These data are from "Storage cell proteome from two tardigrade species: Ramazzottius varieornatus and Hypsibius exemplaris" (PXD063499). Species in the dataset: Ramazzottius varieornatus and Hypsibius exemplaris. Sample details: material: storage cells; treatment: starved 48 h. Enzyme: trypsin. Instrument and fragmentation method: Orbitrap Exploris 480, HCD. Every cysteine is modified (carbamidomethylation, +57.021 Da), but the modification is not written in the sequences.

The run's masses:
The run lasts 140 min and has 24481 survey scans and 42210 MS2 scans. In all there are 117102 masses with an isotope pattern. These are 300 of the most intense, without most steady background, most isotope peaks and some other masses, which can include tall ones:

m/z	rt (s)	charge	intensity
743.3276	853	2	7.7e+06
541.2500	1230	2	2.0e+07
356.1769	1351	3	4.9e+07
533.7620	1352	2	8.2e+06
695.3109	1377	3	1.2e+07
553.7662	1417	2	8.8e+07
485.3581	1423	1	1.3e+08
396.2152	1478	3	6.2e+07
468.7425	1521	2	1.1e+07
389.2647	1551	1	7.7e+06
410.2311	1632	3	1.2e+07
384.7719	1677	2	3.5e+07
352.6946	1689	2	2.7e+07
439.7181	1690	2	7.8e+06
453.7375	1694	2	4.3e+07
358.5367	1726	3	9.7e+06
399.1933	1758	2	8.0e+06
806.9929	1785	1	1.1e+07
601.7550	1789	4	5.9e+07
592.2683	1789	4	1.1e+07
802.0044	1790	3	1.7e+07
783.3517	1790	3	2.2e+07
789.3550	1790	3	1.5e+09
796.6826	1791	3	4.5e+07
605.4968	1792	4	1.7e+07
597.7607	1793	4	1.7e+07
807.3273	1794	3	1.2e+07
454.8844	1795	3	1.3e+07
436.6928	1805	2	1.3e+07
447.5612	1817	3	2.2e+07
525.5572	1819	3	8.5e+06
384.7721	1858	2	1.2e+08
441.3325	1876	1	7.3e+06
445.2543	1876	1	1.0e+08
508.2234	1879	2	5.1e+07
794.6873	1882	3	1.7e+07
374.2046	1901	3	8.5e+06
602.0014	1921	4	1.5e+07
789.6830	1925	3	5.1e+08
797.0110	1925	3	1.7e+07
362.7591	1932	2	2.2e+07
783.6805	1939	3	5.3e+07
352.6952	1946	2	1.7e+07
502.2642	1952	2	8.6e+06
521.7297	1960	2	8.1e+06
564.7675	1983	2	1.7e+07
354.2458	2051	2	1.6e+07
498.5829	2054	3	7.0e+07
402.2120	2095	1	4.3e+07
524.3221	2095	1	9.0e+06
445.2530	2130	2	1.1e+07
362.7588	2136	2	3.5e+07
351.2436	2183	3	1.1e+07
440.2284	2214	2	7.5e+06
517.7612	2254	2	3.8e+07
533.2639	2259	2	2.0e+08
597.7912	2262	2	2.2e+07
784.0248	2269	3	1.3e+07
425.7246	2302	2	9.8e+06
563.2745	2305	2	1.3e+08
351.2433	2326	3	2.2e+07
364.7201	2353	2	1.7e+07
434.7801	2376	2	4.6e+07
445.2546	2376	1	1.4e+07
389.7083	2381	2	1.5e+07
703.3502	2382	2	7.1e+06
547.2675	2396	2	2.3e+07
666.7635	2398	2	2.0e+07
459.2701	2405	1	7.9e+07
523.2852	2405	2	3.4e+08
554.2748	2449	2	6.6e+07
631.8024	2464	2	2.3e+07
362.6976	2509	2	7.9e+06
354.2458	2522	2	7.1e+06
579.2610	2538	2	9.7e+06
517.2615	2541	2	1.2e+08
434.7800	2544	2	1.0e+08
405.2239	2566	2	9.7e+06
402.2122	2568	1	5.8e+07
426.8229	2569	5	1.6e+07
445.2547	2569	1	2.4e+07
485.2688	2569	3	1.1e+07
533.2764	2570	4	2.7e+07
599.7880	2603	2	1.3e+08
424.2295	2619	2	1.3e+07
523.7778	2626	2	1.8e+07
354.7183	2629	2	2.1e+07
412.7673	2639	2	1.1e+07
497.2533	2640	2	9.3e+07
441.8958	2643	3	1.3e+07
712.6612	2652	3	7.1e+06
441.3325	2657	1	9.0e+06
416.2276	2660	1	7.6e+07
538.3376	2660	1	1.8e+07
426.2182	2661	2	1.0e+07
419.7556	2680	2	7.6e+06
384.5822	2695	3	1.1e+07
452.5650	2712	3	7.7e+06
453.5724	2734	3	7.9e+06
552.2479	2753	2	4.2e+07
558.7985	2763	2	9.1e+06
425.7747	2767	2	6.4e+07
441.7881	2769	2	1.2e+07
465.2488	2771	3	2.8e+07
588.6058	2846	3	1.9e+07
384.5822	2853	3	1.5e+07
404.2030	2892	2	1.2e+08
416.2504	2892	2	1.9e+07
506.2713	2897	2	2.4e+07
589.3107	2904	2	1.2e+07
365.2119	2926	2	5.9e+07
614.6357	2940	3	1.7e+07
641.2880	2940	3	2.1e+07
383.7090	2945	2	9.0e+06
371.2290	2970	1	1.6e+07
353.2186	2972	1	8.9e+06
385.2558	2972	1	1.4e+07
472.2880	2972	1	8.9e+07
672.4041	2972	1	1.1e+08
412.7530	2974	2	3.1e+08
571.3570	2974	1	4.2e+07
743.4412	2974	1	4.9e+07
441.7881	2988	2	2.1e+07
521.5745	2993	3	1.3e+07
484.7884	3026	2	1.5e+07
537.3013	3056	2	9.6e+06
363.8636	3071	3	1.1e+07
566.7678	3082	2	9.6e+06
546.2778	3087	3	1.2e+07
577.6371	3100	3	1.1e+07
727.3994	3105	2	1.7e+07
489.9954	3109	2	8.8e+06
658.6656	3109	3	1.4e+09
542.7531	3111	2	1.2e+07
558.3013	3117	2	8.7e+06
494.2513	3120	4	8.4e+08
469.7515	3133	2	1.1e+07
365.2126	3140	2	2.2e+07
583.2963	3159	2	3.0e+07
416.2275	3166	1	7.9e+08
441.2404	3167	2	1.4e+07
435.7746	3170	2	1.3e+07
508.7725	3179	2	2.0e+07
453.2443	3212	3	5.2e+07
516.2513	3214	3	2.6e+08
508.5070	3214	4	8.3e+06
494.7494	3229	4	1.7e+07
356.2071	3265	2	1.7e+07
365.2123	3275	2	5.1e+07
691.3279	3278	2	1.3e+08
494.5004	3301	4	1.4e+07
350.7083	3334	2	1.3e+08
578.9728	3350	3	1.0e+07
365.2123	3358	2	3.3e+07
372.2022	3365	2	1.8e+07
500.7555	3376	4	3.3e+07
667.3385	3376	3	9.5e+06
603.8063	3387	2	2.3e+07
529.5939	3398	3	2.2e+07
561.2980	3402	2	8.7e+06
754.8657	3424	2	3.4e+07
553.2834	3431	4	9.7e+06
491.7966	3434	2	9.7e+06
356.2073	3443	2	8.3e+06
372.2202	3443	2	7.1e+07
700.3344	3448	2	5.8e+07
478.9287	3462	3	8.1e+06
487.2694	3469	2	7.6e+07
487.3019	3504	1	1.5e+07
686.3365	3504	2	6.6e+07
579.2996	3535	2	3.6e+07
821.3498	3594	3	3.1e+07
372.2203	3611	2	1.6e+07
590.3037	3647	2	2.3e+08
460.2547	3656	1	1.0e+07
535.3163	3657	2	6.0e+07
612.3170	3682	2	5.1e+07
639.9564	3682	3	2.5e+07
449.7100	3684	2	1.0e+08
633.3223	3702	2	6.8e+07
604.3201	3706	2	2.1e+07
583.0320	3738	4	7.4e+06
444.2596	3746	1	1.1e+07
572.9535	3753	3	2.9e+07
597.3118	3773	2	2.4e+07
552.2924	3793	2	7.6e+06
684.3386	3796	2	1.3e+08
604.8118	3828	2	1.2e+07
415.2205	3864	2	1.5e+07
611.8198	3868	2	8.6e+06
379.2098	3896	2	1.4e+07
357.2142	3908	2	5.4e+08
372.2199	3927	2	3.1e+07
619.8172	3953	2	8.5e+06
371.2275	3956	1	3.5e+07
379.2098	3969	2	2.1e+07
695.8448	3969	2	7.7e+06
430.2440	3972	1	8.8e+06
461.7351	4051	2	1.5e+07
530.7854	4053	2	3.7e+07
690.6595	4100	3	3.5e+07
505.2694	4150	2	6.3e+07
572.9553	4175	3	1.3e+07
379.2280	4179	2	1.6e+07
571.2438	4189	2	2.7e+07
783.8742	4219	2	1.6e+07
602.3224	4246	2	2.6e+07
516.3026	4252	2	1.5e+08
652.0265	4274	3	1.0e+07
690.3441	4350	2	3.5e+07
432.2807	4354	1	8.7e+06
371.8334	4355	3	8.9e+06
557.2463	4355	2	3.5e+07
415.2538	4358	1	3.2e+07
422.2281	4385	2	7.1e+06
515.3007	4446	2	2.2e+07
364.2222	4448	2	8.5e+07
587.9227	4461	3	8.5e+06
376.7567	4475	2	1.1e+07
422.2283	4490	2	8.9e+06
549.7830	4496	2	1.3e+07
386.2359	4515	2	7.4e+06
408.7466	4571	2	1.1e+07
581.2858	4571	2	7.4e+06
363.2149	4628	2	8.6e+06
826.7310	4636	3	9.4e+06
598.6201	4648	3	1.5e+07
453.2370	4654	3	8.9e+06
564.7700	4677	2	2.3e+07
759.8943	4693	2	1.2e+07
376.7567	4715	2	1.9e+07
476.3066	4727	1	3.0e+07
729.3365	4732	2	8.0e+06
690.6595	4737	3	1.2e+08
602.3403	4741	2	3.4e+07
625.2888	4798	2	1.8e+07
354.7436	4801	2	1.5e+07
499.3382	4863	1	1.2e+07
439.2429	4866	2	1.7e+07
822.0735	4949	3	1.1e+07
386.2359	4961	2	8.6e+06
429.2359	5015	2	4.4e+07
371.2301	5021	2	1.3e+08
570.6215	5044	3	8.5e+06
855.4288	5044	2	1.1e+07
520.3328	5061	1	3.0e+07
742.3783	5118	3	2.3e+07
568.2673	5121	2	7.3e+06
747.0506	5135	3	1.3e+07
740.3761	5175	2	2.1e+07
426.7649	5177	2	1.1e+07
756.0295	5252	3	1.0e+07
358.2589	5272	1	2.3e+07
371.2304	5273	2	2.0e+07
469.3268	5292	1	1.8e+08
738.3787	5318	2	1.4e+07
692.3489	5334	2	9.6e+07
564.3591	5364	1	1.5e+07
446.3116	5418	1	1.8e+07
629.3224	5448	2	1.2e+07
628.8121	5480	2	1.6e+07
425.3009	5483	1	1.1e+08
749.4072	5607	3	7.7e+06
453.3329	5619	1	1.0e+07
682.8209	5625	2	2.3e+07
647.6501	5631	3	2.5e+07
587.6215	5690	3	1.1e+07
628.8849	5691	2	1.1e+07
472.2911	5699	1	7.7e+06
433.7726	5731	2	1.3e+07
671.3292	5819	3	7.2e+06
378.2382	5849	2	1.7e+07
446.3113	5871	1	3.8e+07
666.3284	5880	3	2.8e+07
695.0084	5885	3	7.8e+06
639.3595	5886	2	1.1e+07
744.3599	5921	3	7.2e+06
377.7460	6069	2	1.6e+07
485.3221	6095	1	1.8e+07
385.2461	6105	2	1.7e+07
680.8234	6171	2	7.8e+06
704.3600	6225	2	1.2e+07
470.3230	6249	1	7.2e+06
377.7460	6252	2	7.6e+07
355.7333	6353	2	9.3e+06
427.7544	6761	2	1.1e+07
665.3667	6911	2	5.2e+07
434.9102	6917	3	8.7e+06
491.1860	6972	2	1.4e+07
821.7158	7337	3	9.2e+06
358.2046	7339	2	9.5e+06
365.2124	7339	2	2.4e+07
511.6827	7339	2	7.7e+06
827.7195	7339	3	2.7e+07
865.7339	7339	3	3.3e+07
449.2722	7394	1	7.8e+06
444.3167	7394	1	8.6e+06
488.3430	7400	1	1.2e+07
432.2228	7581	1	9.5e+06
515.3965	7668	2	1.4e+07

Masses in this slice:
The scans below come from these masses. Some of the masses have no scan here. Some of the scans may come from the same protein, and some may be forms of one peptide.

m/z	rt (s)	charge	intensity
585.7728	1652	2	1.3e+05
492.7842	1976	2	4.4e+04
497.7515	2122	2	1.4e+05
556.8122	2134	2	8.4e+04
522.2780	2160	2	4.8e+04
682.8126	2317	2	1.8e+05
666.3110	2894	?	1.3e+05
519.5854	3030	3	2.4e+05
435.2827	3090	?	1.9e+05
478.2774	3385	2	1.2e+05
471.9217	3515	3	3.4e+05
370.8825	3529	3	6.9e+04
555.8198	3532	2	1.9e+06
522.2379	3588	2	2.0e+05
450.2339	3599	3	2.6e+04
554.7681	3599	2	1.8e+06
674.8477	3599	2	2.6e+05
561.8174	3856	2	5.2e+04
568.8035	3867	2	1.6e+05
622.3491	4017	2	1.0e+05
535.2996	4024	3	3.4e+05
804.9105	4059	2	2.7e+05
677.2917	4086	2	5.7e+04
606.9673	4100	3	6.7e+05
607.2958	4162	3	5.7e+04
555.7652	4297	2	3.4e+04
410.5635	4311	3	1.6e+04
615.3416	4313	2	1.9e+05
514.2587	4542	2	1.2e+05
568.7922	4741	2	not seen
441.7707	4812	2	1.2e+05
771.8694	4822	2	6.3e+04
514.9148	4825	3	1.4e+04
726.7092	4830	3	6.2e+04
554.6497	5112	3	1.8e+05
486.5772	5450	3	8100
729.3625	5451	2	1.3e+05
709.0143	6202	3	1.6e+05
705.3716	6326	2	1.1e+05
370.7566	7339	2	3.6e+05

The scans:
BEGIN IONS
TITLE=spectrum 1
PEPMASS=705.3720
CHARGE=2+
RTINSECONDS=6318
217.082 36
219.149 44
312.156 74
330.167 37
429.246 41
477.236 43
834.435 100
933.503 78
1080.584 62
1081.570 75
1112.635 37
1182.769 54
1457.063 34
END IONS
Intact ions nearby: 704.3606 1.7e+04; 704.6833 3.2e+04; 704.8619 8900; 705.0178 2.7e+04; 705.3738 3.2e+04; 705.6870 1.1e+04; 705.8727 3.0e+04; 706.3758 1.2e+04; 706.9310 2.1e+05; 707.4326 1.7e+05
Candidates:
1. DTIFVYLENPAK - 90%
Assignments: 217.08 (b2) | 312.16 (b3-18) | 330.17 (b3) | 429.25 (y4) | 477.24 (b4) | 834.44 (y7) | 933.50 (y8) | 1080.58 (y9)

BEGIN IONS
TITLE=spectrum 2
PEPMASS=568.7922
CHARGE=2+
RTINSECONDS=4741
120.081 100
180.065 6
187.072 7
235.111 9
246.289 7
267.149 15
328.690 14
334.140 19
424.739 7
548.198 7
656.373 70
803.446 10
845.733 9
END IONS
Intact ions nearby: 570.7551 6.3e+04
Candidates:
1. ADFFPANGLGK - 75%
Assignments: 120.08 (immonium F) | 187.07 (b2) | 328.69 (y7^2) | 334.14 (b3) | 656.37 (y7) | 803.45 (y8)

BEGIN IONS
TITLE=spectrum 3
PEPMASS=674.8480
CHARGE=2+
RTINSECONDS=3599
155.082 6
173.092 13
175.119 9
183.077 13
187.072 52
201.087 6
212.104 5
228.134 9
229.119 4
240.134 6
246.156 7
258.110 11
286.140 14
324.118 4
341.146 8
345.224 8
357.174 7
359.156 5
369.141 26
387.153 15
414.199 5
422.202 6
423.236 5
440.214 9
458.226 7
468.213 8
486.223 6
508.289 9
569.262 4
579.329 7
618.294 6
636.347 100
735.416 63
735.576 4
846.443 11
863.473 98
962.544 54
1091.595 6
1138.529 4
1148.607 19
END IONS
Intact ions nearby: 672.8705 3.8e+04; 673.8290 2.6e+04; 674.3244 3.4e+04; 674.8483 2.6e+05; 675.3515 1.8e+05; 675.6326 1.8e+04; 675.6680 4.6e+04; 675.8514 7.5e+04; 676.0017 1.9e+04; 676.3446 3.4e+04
Candidates:
1. EAGEVQVGAYVAR - 99%
Assignments: 173.09 (a2) | 175.12 (y1) | 183.08 (b2-18) | 187.07 (internal GE) | 201.09 (b2) | 228.13 (internal VQ) | 229.12 (internal EV) | 246.16 (y2) | 258.11 (b3) | 286.14 (internal GEV) | 345.22 (y3) | 357.17 (internal EVQ) | 359.16 (a4) | 369.14 (b4-18) | 387.15 (b4) | 414.20 (internal GEVQ) | 458.23 (a5) | 468.21 (b5-18) | 486.22 (b5) | 508.29 (y4) | 579.33 (y5) | 636.35 (y6) | 735.42 (y7) | 846.44 (y8-17) | 863.47 (y8) | 962.54 (y9) | 1091.60 (y10) | 1148.61 (y11)

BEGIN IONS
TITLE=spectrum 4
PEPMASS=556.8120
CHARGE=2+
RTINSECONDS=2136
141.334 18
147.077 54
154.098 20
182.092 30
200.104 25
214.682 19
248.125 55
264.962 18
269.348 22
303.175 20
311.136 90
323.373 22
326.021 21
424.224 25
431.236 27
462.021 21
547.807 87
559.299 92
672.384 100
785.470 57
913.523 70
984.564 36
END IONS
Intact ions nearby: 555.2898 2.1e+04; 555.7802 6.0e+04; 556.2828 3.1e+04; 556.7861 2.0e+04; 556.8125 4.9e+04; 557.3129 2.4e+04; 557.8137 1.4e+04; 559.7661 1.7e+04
Candidates:
1. QAQLLQQQR - 99%
Assignments: 182.09 (b2-18) | 200.10 (b2) | 303.18 (y2) | 311.14 (b3-17) | 424.22 (b4-17) | 431.24 (y3) | 547.81 (precursor-18^2) | 559.30 (y4) | 672.38 (y5) | 785.47 (y6) | 913.52 (y7) | 984.56 (y8)

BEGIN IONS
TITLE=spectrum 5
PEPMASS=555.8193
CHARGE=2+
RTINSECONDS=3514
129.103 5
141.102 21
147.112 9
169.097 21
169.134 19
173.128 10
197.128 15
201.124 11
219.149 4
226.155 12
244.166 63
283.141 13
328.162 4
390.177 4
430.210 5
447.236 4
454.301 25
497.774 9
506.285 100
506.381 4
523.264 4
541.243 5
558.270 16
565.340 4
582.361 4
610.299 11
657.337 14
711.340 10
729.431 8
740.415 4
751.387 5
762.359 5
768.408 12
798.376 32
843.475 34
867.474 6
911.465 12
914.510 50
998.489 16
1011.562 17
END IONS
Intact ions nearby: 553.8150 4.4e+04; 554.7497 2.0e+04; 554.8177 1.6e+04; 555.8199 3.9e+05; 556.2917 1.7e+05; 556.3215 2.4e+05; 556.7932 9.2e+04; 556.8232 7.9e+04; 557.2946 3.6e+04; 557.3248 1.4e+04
Candidates:
1. VPANFQPLPK - 99%
Assignments: 129.10 (y1-18) | 141.10 (internal PA-28) | 147.11 (y1) | 169.10 (internal PA) | 169.13 (a2) | 197.13 (b2) | 226.16 (y2-18) | 244.17 (y2) | 283.14 (internal PAN) | 390.18 (internal NFQ) | 430.21 (internal PANF) | 454.30 (y4) | 497.77 (y9-17^2) | 506.29 (y9^2) | 558.27 (internal PANFQ) | 565.34 (y5-17) | 582.36 (y5) | 657.34 (b6) | 729.43 (y6) | 843.48 (y7) | 867.47 (b8) | 914.51 (y8) | 1011.56 (y9)
Further peaks fit a co-eluting peptide: ISISTSGGSFR/2 at m/z 556.29, with 201.12 (b2) | 523.26 (y5) | 610.30 (y6) | 711.34 (y7) | 798.38 (y8) | 911.47 (y9) | 998.49 (y10)

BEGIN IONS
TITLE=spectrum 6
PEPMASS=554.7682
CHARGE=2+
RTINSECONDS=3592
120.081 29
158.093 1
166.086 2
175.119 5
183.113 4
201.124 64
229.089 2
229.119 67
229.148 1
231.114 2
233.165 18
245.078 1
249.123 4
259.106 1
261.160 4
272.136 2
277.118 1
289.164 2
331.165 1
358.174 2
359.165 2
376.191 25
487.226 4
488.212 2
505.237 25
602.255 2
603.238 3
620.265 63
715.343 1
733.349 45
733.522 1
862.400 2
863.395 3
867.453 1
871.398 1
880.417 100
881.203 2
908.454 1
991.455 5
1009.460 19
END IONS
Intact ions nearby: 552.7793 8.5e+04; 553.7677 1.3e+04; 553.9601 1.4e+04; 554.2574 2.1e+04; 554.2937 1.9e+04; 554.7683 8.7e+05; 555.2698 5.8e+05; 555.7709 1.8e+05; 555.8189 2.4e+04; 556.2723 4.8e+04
Candidates:
1. VEFLDESNR - 99%
Assignments: 120.08 (immonium F) | 158.09 (y1-17) | 175.12 (y1) | 201.12 (a2) | 229.12 (b2) | 233.17 (internal FL-28) | 245.08 (internal DE) | 249.12 (internal EF-28) | 259.11 (internal EF-18) | 261.16 (internal FL) | 272.14 (y2-17) | 277.12 (internal EF) | 289.16 (y2) | 358.17 (b3-18) | 359.17 (y3-17) | 376.19 (b3) | 487.23 (y4-18) | 488.21 (y4-17) | 505.24 (y4) | 602.26 (y5-18) | 603.24 (y5-17) | 620.27 (y5) | 862.40 (y7-18) | 863.40 (y7-17) | 880.42 (y7) | 991.46 (y8-18) | 1009.46 (y8)

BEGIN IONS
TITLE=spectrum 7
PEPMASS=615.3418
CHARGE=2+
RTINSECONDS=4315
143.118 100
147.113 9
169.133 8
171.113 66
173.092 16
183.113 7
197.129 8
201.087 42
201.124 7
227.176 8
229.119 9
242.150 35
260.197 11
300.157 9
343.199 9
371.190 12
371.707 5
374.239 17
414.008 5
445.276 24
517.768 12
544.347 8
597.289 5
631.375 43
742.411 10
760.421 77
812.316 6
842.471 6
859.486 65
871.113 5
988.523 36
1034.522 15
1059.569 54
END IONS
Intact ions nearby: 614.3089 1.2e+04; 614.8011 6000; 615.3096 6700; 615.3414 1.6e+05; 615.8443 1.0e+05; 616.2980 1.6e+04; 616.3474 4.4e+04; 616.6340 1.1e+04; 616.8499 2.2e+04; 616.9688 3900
Candidates:
1. GIAEVESVANIK - 99%
Assignments: 143.12 (a2) | 147.11 (y1) | 171.11 (b2) | 173.09 (internal AE-28) | 201.09 (internal AE) | 201.12 (internal EV-28) | 229.12 (internal EV) | 242.15 (b3) | 260.20 (y2) | 300.16 (internal AEV) | 343.20 (a4) | 371.19 (b4) | 371.71 (y7-18^2) | 374.24 (y3) | 445.28 (y4) | 544.35 (y5) | 631.38 (y6) | 742.41 (y7-18) | 760.42 (y7) | 842.47 (y8-17) | 859.49 (y8) | 988.52 (y9) | 1059.57 (y10)

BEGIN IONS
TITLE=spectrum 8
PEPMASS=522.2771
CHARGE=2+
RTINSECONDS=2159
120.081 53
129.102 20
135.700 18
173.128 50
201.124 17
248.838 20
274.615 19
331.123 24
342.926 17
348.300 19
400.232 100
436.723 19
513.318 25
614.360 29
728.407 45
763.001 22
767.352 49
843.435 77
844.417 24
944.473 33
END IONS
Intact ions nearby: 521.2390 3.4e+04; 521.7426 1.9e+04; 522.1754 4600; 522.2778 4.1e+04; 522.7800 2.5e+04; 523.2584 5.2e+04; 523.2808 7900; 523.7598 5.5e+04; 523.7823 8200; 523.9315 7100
Candidates:
1. VTDNTLPGAR - 99%
Assignments: 173.13 (a2) | 201.12 (b2) | 331.12 (internal TDN) | 400.23 (y4) | 513.32 (y5) | 614.36 (y6) | 728.41 (y7) | 843.44 (y8) | 944.47 (y9)

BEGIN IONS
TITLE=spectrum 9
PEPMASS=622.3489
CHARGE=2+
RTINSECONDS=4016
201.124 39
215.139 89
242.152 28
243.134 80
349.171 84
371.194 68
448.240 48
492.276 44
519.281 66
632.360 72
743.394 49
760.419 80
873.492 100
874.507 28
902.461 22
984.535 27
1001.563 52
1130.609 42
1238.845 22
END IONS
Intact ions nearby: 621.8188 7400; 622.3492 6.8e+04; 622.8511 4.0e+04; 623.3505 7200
Candidates:
1. IEQLQLAVSDK - 99%
Assignments: 215.14 (a2) | 242.15 (internal QL) | 243.13 (b2) | 349.17 (y3) | 371.19 (b3) | 448.24 (y4) | 492.28 (y9-18^2) | 519.28 (y5) | 632.36 (y6) | 743.39 (y7-17) | 760.42 (y7) | 873.49 (y8) | 984.54 (y9-17) | 1001.56 (y9) | 1130.61 (y10)

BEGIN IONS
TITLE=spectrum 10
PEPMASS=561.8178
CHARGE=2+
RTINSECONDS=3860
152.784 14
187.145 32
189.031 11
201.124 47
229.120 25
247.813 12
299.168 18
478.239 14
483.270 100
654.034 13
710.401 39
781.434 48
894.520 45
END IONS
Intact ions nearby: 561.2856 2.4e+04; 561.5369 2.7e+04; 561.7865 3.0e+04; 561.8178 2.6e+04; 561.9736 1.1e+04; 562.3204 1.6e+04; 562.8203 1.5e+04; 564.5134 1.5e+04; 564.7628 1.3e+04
Candidates:
1. EVLANLPGGPR - 90%
Assignments: 201.12 (a2) | 229.12 (b2) | 483.27 (y5) | 710.40 (y7) | 781.43 (y8) | 894.52 (y9)

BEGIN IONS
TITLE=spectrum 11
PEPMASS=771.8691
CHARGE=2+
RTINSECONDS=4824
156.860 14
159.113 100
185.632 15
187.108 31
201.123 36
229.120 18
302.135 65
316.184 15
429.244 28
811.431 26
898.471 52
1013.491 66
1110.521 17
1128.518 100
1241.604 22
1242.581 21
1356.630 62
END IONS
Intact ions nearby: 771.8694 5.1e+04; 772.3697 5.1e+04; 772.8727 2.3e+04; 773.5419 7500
Candidates:
1. SVDLDDSSSTFTIR - 90%
Assignments: 159.11 (a2) | 187.11 (b2) | 201.12 (internal DL-28) | 229.12 (internal DL) | 302.14 (b3) | 811.43 (y7) | 898.47 (y8) | 1013.49 (y9) | 1128.52 (y10) | 1241.60 (y11) | 1356.63 (y12)

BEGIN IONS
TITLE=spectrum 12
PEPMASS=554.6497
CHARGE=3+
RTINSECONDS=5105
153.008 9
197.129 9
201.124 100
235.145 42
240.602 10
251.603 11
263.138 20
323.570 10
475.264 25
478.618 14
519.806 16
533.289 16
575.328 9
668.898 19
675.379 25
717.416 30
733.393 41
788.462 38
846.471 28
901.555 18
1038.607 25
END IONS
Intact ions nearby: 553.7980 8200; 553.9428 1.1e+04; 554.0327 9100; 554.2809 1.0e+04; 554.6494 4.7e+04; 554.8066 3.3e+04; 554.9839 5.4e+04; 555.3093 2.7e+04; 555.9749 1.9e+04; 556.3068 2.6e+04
Candidates:
1. DIPANIHLLTVTAQR - 99%
Assignments: 201.12 (a2) | 475.26 (y4) | 519.81 (y9^2) | 668.90 (y12^2) | 675.38 (y6) | 717.42 (y13^2) | 788.46 (y7) | 901.56 (y8) | 1038.61 (y9)

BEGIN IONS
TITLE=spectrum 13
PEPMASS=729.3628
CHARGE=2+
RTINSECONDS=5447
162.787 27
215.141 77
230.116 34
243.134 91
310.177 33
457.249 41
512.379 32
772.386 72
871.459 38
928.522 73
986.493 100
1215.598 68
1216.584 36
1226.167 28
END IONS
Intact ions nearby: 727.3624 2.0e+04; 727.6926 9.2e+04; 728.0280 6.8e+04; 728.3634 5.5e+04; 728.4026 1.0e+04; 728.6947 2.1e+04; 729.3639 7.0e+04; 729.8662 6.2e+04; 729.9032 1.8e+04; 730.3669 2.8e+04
Candidates:
1. IETQDVSDLFYK - 99%
Assignments: 215.14 (a2) | 230.12 (internal TQ) | 243.13 (b2) | 310.18 (y2) | 457.25 (y3) | 772.39 (y6) | 871.46 (y7) | 986.49 (y8) | 1215.60 (y10)

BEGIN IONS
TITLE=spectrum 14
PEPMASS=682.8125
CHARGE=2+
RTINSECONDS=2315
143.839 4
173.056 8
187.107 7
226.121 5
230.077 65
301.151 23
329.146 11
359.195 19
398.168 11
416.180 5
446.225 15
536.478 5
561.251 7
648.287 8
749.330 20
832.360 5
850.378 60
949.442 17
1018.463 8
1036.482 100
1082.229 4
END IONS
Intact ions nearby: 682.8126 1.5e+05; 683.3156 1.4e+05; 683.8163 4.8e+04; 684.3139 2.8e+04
Candidates:
1. DGGVSVTTSDSPDK - 99%
Assignments: 173.06 (b2) | 187.11 (internal VS) | 230.08 (b3) | 301.15 (a4) | 329.15 (b4) | 359.20 (y3) | 398.17 (b5-18) | 416.18 (b5) | 446.23 (y4) | 561.25 (y5) | 648.29 (y6) | 749.33 (y7) | 832.36 (y8-18) | 850.38 (y8) | 949.44 (y9) | 1018.46 (y10-18) | 1036.48 (y10)

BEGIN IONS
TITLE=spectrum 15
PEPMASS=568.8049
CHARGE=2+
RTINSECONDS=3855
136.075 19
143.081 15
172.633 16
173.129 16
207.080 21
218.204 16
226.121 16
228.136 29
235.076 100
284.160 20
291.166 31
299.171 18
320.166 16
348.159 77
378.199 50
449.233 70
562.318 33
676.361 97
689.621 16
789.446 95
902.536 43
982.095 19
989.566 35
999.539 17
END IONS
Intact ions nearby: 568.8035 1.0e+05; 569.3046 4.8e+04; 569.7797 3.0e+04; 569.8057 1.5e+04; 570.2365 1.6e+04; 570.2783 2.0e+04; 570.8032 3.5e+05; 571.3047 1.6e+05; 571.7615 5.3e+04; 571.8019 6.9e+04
Candidates:
1. M(+15.99)SLLNIASSGK - 99%
Assignments: 207.08 (a2) | 228.14 (internal LN) | 235.08 (b2) | 284.16 (b3-64) | 291.17 (y3) | 299.17 (internal NIA) | 320.17 (a3) | 348.16 (b3) | 378.20 (y4) | 449.23 (y5) | 562.32 (y6) | 676.36 (y7) | 789.45 (y8) | 902.54 (y9) | 989.57 (y10)

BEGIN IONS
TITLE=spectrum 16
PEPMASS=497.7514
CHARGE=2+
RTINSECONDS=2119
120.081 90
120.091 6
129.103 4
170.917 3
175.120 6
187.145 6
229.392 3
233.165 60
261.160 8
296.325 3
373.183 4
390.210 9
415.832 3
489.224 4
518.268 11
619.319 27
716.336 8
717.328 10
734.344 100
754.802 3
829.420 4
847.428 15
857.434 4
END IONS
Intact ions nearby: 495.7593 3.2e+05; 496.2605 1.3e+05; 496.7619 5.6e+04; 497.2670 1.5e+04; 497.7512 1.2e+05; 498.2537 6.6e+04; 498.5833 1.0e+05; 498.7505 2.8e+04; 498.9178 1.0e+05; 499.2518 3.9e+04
Candidates:
1. FLDTQSQR - 99%
Assignments: 120.08 (immonium F) | 175.12 (y1) | 233.17 (a2) | 261.16 (b2) | 373.18 (y3-17) | 390.21 (y3) | 518.27 (y4) | 619.32 (y5) | 716.34 (y6-18) | 734.34 (y6) | 829.42 (y7-18) | 847.43 (y7)

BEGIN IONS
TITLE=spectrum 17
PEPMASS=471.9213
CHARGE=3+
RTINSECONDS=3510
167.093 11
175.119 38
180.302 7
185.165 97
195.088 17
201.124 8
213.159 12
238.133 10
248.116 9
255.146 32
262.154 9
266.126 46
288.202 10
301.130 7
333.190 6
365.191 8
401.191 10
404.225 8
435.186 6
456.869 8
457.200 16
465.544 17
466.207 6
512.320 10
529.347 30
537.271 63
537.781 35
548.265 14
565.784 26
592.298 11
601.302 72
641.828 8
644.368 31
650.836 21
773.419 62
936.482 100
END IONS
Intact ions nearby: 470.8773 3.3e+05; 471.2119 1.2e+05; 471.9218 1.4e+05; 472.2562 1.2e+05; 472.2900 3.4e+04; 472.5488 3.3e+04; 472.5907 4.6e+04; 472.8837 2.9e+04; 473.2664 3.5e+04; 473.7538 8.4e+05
Candidates:
1. LVAGHYEDQILR - 99%
Assignments: 167.09 (internal GH-28) | 175.12 (y1) | 185.17 (a2) | 195.09 (internal GH) | 213.16 (b2) | 266.13 (internal AGH) | 288.20 (y2) | 301.13 (internal HY) | 365.19 (internal VAGH) | 512.32 (y4-17) | 529.35 (y4) | 537.27 (y8^2) | 565.78 (y9^2) | 592.30 (y10-18^2) | 601.30 (y10^2) | 641.83 (y11-18^2) | 644.37 (y5) | 650.84 (y11^2) | 773.42 (y6) | 936.48 (y7)

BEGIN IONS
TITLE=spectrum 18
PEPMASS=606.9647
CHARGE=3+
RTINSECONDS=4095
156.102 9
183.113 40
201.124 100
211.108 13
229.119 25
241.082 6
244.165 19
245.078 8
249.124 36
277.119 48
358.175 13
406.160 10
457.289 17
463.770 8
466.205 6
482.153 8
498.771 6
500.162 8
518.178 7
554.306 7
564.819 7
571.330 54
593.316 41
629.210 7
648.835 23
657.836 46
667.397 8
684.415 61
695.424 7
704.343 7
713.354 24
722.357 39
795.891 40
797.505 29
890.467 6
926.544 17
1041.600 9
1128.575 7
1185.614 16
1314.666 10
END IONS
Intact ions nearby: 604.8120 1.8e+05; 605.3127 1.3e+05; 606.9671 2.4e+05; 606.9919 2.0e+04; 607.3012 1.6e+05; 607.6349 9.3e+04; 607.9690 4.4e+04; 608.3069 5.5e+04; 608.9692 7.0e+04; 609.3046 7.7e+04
Candidates:
1. EVFEEGSDELLNGRPK - 90%
Assignments: 201.12 (a2) | 211.11 (b2-18) | 229.12 (b2) | 244.17 (y2) | 245.08 (internal DE) | 249.12 (internal FE-28) | 277.12 (internal FE) | 358.18 (b3-18) | 406.16 (internal FEE) | 457.29 (y4) | 463.77 (y8^2) | 554.31 (y5-17) | 571.33 (y5) | 593.32 (y11^2) | 648.84 (y12-18^2) | 657.84 (y12^2) | 667.40 (y6-17) | 684.42 (y6) | 713.35 (y13-18^2) | 722.36 (y13^2) | 795.89 (y14^2) | 797.51 (y7) | 926.54 (y8) | 1185.61 (y11) | 1314.67 (y12)

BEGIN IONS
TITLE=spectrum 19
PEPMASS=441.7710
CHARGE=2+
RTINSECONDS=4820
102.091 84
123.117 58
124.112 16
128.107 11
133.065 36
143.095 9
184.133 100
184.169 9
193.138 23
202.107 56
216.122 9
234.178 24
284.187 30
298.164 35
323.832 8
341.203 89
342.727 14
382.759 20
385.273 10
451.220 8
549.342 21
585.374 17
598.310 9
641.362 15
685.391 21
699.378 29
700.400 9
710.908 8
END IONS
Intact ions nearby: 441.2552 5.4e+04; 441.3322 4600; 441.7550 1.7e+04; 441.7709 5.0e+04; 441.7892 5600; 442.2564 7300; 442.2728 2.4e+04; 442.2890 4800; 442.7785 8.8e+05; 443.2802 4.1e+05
Candidates: no peptide assigned

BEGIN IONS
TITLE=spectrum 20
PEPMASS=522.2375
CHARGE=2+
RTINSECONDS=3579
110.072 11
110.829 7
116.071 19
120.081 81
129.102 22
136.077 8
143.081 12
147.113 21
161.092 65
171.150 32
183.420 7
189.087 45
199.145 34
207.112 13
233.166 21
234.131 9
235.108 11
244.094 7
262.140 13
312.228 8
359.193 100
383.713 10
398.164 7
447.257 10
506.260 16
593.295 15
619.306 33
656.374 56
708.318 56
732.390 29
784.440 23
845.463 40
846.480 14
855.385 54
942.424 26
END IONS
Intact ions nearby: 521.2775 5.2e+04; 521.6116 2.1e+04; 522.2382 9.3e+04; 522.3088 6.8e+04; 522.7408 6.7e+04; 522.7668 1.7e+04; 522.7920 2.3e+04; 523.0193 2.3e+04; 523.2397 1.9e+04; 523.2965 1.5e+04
Candidates:
1. TSFDSFPDK - 99%
Assignments: 120.08 (immonium F) | 129.10 (y1-18) | 147.11 (y1) | 161.09 (a2) | 189.09 (b2) | 207.11 (internal SF-28) | 235.11 (internal SF) | 262.14 (y2) | 359.19 (y3) | 506.26 (y4) | 593.30 (y5) | 708.32 (y6) | 855.39 (y7) | 942.42 (y8)
Further peaks fit a co-eluting peptide: VVLIGDSGVGK/2 at m/z 522.31, with 199.15 (b2) | 312.23 (b3) | 447.26 (y5) | 619.31 (y7) | 732.39 (y8)

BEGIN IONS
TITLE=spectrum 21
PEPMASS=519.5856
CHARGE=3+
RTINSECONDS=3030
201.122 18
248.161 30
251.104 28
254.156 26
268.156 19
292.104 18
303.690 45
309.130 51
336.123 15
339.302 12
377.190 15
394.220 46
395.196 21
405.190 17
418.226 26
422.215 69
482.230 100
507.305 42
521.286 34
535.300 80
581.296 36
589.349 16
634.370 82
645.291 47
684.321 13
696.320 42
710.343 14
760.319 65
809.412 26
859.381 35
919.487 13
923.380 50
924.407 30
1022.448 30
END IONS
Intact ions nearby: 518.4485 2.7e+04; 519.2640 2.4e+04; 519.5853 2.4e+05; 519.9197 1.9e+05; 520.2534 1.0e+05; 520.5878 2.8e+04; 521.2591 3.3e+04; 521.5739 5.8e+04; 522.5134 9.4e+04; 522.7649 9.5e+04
Candidates:
1. LGNHIVYDYSM(+15.99)TK - 99%
Assignments: 248.16 (y2) | 251.10 (internal YS) | 268.16 (b5^2) | 309.13 (internal GNH) | 336.12 (internal SM(+15.99)T) | 377.19 (y3-18) | 394.22 (a4) | 395.20 (y3) | 405.19 (b4-17) | 422.22 (b4) | 482.23 (y4) | 507.31 (a5) | 535.30 (b5) | 581.30 (y5-64) | 634.37 (b6) | 645.29 (y5) | 696.32 (y6-64) | 760.32 (y6) | 859.38 (y7-64) | 923.38 (y7) | 1022.45 (y8)

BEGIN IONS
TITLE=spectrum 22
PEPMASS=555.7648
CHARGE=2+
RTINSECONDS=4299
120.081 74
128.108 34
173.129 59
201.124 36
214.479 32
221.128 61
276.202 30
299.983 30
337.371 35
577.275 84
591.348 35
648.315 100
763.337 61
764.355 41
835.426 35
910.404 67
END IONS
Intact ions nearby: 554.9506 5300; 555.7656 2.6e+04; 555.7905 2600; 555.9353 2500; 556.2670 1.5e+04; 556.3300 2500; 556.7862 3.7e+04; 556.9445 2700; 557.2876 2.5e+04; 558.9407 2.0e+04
Candidates:
1. VTFDAPW(+31.99)SR - 85%
Assignments: 120.08 (immonium F) | 173.13 (a2) | 201.12 (b2) | 577.28 (y4) | 648.32 (y5) | 763.34 (y6) | 910.40 (y7)

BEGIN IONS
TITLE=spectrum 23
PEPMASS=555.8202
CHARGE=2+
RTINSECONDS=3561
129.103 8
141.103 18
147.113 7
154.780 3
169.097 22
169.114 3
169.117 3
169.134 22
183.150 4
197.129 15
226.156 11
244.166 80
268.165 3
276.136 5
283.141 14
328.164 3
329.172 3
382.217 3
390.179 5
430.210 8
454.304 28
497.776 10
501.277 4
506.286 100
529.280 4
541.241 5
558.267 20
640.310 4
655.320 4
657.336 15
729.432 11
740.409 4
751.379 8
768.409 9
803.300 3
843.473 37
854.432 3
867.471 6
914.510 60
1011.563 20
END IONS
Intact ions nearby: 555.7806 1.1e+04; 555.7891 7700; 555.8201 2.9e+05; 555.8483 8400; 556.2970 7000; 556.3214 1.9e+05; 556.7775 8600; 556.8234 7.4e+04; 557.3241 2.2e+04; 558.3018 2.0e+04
Same precursor as scan 5. Shared peaks include that scan's y1, y2, y4, y6, y7, y8, y9 and y9^2.
Candidates:
1. VPANFQPLPK - 99%
Assignments: 129.10 (y1-18) | 141.10 (internal PA-28) | 147.11 (y1) | 169.10 (internal PA) | 169.13 (a2) | 197.13 (b2) | 226.16 (y2-18) | 244.17 (y2) | 268.17 (b3) | 276.14 (internal FQ) | 283.14 (internal PAN) | 390.18 (internal NFQ) | 430.21 (internal PANF) | 454.30 (y4) | 497.78 (y9-17^2) | 506.29 (y9^2) | 529.28 (b5) | 558.27 (internal PANFQ) | 640.31 (b6-17) | 655.32 (internal PANFQP) | 657.34 (b6) | 729.43 (y6) | 843.47 (y7) | 867.47 (b8) | 914.51 (y8) | 1011.56 (y9)

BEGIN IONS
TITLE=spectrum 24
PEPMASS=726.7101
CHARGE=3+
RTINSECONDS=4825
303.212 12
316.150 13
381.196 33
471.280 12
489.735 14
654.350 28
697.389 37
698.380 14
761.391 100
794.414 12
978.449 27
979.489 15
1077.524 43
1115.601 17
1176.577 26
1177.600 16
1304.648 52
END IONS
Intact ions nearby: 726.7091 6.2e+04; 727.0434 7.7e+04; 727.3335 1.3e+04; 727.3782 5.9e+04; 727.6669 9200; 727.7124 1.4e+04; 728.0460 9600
Candidates:
1. SALEYREEVVQIPVDM(+15.99)VGK - 90%
Assignments: 381.20 (y7^2) | 489.74 (b8^2) | 697.39 (y7-64) | 761.39 (y7) | 978.45 (b8) | 979.49 (b17-17^2) | 1077.52 (b9) | 1176.58 (b10) | 1304.65 (b11)

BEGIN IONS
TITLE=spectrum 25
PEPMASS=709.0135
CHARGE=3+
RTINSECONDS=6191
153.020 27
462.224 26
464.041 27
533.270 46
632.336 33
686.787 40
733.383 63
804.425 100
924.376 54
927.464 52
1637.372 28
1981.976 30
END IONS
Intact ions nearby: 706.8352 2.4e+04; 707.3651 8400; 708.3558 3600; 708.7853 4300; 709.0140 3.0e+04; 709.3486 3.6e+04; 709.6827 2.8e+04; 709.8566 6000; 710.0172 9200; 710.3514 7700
Candidates:
1. TGIEM(+15.99)FNDIANVATVAASER - 90%
Assignments: 462.22 (y4) | 533.27 (y5) | 632.34 (y6) | 733.38 (y7) | 804.43 (y8) | 924.38 (b8)

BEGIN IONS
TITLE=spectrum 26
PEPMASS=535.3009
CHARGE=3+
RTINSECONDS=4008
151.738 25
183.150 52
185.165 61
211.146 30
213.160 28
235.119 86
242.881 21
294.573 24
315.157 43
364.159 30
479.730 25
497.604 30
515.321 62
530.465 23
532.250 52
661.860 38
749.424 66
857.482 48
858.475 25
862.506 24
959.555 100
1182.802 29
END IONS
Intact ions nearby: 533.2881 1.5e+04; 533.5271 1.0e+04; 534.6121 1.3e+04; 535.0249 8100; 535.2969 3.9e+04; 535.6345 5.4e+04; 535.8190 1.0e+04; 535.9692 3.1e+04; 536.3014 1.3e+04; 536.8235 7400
Candidates:
1. LPAPHEPLFSPTVAK - 90%
Assignments: 183.15 (a2) | 211.15 (b2) | 235.12 (internal PH) | 497.60 (y14^3) | 515.32 (y5) | 532.25 (internal PAPHE) | 661.86 (y12^2) | 749.42 (y7) | 862.51 (y8) | 959.56 (y9)

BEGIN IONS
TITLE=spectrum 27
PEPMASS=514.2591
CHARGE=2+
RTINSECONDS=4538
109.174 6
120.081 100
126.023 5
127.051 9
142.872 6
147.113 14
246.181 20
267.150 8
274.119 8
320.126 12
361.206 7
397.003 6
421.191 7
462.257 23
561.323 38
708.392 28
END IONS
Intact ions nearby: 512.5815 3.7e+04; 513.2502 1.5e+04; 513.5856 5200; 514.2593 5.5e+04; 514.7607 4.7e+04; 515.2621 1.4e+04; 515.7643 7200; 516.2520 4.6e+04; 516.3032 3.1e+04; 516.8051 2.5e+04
Candidates:
1. GDFFVTDVK - 99%
Assignments: 120.08 (immonium F) | 147.11 (y1) | 246.18 (y2) | 320.13 (b3) | 361.21 (y3) | 462.26 (y4) | 561.32 (y5) | 708.39 (y6)

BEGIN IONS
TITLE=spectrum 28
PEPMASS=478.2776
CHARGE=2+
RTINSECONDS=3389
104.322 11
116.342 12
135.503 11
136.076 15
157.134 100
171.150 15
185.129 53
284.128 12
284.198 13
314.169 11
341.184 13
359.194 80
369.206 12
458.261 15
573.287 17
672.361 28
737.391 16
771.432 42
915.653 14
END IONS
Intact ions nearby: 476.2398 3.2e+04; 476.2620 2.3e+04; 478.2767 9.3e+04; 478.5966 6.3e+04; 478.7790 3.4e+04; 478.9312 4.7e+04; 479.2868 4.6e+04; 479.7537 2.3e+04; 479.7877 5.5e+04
Candidates:
1. AIVVDVPDK - 99%
Assignments: 157.13 (a2) | 185.13 (b2) | 284.20 (b3) | 314.17 (internal VVD) | 341.18 (y3-18) | 359.19 (y3) | 458.26 (y4) | 573.29 (y5) | 672.36 (y6) | 771.43 (y7)

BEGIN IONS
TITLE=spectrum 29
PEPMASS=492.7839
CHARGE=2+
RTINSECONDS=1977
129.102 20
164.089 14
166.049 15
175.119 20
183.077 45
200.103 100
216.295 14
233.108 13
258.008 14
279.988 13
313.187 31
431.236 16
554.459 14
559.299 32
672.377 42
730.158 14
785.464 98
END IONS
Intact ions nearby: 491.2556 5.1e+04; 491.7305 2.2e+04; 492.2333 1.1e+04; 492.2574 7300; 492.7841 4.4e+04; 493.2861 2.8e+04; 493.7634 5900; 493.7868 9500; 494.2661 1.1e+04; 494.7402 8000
Compared with scan 4, this peptide measures about 128.06 Da lighter. Shared peaks include that scan's y3, y4, y5 and y6. Moved by the same mass: scan 4's y2 to 175.12 (y1 here).
Candidates:
1. AQLLQQQR - 99%
Assignments: 175.12 (y1) | 183.08 (b2-17) | 200.10 (b2) | 313.19 (b3) | 431.24 (y3) | 559.30 (y4) | 672.38 (y5) | 785.46 (y6)

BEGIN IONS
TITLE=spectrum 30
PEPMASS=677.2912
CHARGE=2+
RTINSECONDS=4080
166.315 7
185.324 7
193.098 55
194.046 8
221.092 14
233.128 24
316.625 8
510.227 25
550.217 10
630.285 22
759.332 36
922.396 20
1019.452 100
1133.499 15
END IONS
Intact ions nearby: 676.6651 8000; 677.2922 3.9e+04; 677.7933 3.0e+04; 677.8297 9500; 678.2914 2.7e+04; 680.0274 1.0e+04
Candidates:
1. GYNPYEYYER - 99%
Assignments: 193.10 (a2) | 221.09 (b2) | 510.23 (y7^2) | 630.29 (y4) | 759.33 (y5) | 922.40 (y6) | 1019.45 (y7) | 1133.50 (y8)

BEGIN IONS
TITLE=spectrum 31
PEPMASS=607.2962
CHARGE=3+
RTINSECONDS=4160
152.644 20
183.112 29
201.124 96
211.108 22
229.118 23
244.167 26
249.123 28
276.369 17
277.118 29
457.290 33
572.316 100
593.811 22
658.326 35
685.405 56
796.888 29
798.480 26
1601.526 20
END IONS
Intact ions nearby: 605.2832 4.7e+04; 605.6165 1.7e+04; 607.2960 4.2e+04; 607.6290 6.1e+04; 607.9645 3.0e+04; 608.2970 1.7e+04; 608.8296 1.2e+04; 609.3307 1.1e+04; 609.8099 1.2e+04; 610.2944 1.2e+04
Compared with scan 18, this peptide measures about 0.99 Da heavier. The peaks in common include that scan's b2, y2 and y4. Shifted by that mass, divided by the ion's charge: that scan's y5 to 572.32, y6 to 685.41, y7 to 798.48, y11^2 to 593.81, y12^2 to 658.33.
Candidates:
1. EVFEEGSDELLN(+0.98)GRPK - 99%
Assignments: 201.12 (a2) | 211.11 (b2-18) | 229.12 (b2) | 244.17 (y2) | 249.12 (internal FE-28) | 277.12 (internal FE) | 457.29 (y4) | 572.32 (y5) | 593.81 (y11^2) | 658.33 (y12^2) | 685.41 (y6) | 798.48 (y7)

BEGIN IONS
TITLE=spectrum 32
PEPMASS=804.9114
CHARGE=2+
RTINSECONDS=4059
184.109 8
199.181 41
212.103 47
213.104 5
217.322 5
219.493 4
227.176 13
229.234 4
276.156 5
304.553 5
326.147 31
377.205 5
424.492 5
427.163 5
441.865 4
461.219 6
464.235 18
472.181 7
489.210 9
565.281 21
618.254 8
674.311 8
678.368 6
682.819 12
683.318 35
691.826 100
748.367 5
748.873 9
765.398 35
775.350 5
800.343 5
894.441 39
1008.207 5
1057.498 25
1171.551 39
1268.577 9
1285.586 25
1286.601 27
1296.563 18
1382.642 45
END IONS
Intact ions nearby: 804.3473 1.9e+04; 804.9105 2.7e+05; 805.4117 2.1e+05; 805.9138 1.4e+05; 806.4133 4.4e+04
Candidates:
1. ILPNNYESLTSTEK - 99%
Assignments: 184.11 (internal PN-28) | 199.18 (a2) | 212.10 (internal PN) | 213.10 (internal PN M+1) | 227.18 (b2) | 276.16 (y2) | 326.15 (internal PNN) | 377.21 (y3) | 464.24 (y4) | 489.21 (internal PNNY) | 565.28 (y5) | 618.25 (internal PNNYE) | 678.37 (y6) | 682.82 (y12-18^2) | 683.32 (y12-17^2) | 691.83 (y12^2) | 748.37 (y13^2) | 765.40 (y7) | 894.44 (y8) | 1057.50 (y9) | 1171.55 (y10) | 1268.58 (y11-17) | 1285.59 (y11) | 1382.64 (y12)

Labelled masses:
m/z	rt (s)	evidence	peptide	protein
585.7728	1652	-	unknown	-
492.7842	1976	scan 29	AQLLQQQR	Uncharacterized protein (A0A9X6NG68)
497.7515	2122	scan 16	FLDTQSQR	NYN domain-containing protein (A0A1W0XDF7)
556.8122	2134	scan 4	QAQLLQQQR	Uncharacterized protein (A0A9X6NG68)
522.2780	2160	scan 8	VTDNTLPGAR	Alpha-actinin, sarcomeric (A0A1W0WJU8)
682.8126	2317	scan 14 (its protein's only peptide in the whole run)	DGGVSVTTSDSPDK	WD repeat domain phosphoinositide-interacting protein 2 (A0A1W0WPV7) (rests on one peptide)
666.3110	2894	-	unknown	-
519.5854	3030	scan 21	LGNHIVYDYSM(+15.99)TK	NYN domain-containing protein (A0A1W0XDF7)
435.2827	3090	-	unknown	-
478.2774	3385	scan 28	AIVVDVPDK	Fragile X mental retardation syndrome-related protein 1-like protein B (A0A9X6RK11)
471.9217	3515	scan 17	LVAGHYEDQILR	Uncharacterized protein (A0A1W0X552)
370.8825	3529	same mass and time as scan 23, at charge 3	VPANFQPLPK	Uncharacterized protein (A0A9X6NG68)
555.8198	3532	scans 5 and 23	VPANFQPLPK	Uncharacterized protein (A0A9X6NG68)
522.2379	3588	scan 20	TSFDSFPDK	Alpha-1,4 glucan phosphorylase (A0A1W0WMT9)
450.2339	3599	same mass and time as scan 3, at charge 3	EAGEVQVGAYVAR	Uncharacterized protein (A0A9X6NFX3)
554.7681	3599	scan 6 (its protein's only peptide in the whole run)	VEFLDESNR	Small ribosomal subunit protein eS28 (A0A1W0WPX6) (rests on one peptide)
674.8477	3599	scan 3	EAGEVQVGAYVAR	Uncharacterized protein (A0A9X6NFX3)
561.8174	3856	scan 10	EVLANLPGGPR	Uncharacterized protein (A0A1W0X552)
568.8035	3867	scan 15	M(+15.99)SLLNIASSGK	Alpha-1,4 glucan phosphorylase (A0A1W0WMT9)
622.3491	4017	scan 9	IEQLQLAVSDK	26S proteasome regulatory subunit 8 (A0A9X6RMR9)
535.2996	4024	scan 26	LPAPHEPLFSPTVAK	Alpha-1,4 glucan phosphorylase (A0A1W0WMT9)
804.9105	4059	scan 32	ILPNNYESLTSTEK	Uncharacterized protein (A0A1W0X552)
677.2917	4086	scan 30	GYNPYEYYER	Alpha-1,4 glucan phosphorylase (A0A1W0WMT9)
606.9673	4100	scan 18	EVFEEGSDELLNGRPK	Uncharacterized protein (A0A1W0X552)
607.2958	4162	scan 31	EVFEEGSDELLN(+0.98)GRPK	Uncharacterized protein (A0A1W0X552)
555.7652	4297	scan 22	VTFDAPW(+31.99)SR	Uncharacterized protein (A0A9X6NFX3)
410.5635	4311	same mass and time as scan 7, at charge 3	GIAEVESVANIK	Alpha-1,4 glucan phosphorylase (A0A1W0WMT9)
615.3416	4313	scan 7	GIAEVESVANIK	Alpha-1,4 glucan phosphorylase (A0A1W0WMT9)
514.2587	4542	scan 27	GDFFVTDVK	Fragile X mental retardation syndrome-related protein 1-like protein B (A0A9X6RK11)
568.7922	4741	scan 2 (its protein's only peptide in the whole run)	ADFFPANGLGK (uncertain)	ZP domain-containing protein (A0A1W0WAZ6), if the peptide is right (rests on one peptide)
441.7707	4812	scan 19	unknown	-
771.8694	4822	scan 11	SVDLDDSSSTFTIR	Fragile X mental retardation syndrome-related protein 1-like protein B (A0A9X6RK11)
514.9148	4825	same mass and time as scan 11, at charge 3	SVDLDDSSSTFTIR	Fragile X mental retardation syndrome-related protein 1-like protein B (A0A9X6RK11)
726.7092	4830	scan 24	SALEYREEVVQIPVDM(+15.99)VGK	Fragile X mental retardation syndrome-related protein 1-like protein B (A0A9X6RK11)
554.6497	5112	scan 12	DIPANIHLLTVTAQR	Uncharacterized protein (A0A1W0X552)
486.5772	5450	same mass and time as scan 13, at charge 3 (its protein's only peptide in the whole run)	IETQDVSDLFYK	Proteasome subunit beta (A0A1W0WZ81) (rests on one peptide)
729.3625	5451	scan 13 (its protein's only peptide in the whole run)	IETQDVSDLFYK	Proteasome subunit beta (A0A1W0WZ81) (rests on one peptide)
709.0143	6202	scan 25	TGIEM(+15.99)FNDIANVATVAASER	Uncharacterized protein (A0A9X6NFX3)
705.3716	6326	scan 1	DTIFVYLENPAK	Cytochrome c (A0A1W0X2U5)
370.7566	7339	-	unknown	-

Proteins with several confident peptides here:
- Scans 3, 22 and 25: 3 peptides of Uncharacterized protein (BV898_17010, A0A9X6NFX3). These scans cover residues 81-89, 116-135 and 195-207 of its 251 residues.
- Scans 4, 5, 23 and 29: 3 peptides of Uncharacterized protein (BV898_14607, A0A9X6NG68). These scans cover residues 190-199 and 278-286 of its 376 residues.
- Scans 7, 15, 20, 26 and 30: 5 peptides of Alpha-1,4 glucan phosphorylase (BV898_09343, A0A1W0WMT9). These scans cover residues 18-29, 325-333, 726-735, 801-811 and 835-849 of its 881 residues.
- Scans 10, 12, 17, 18, 31 and 32: 5 peptides of Uncharacterized protein (BV898_03536, A0A1W0X552). These scans cover residues 24-37, 80-95, 211-221, 280-294 and 312-323 of its 375 residues.
- Scans 11, 24, 27 and 28: 4 peptides of Fragile X mental retardation syndrome-related protein 1-like protein B (BV898_15036, A0A9X6RK11). These scans cover residues 18-26, 91-99, 258-271 and 283-301 of its 601 residues.
- Scans 16 and 21: 2 peptides of NYN domain-containing protein (BV898_01040, A0A1W0XDF7). These scans cover residues 172-179 and 225-237 of its 244 residues.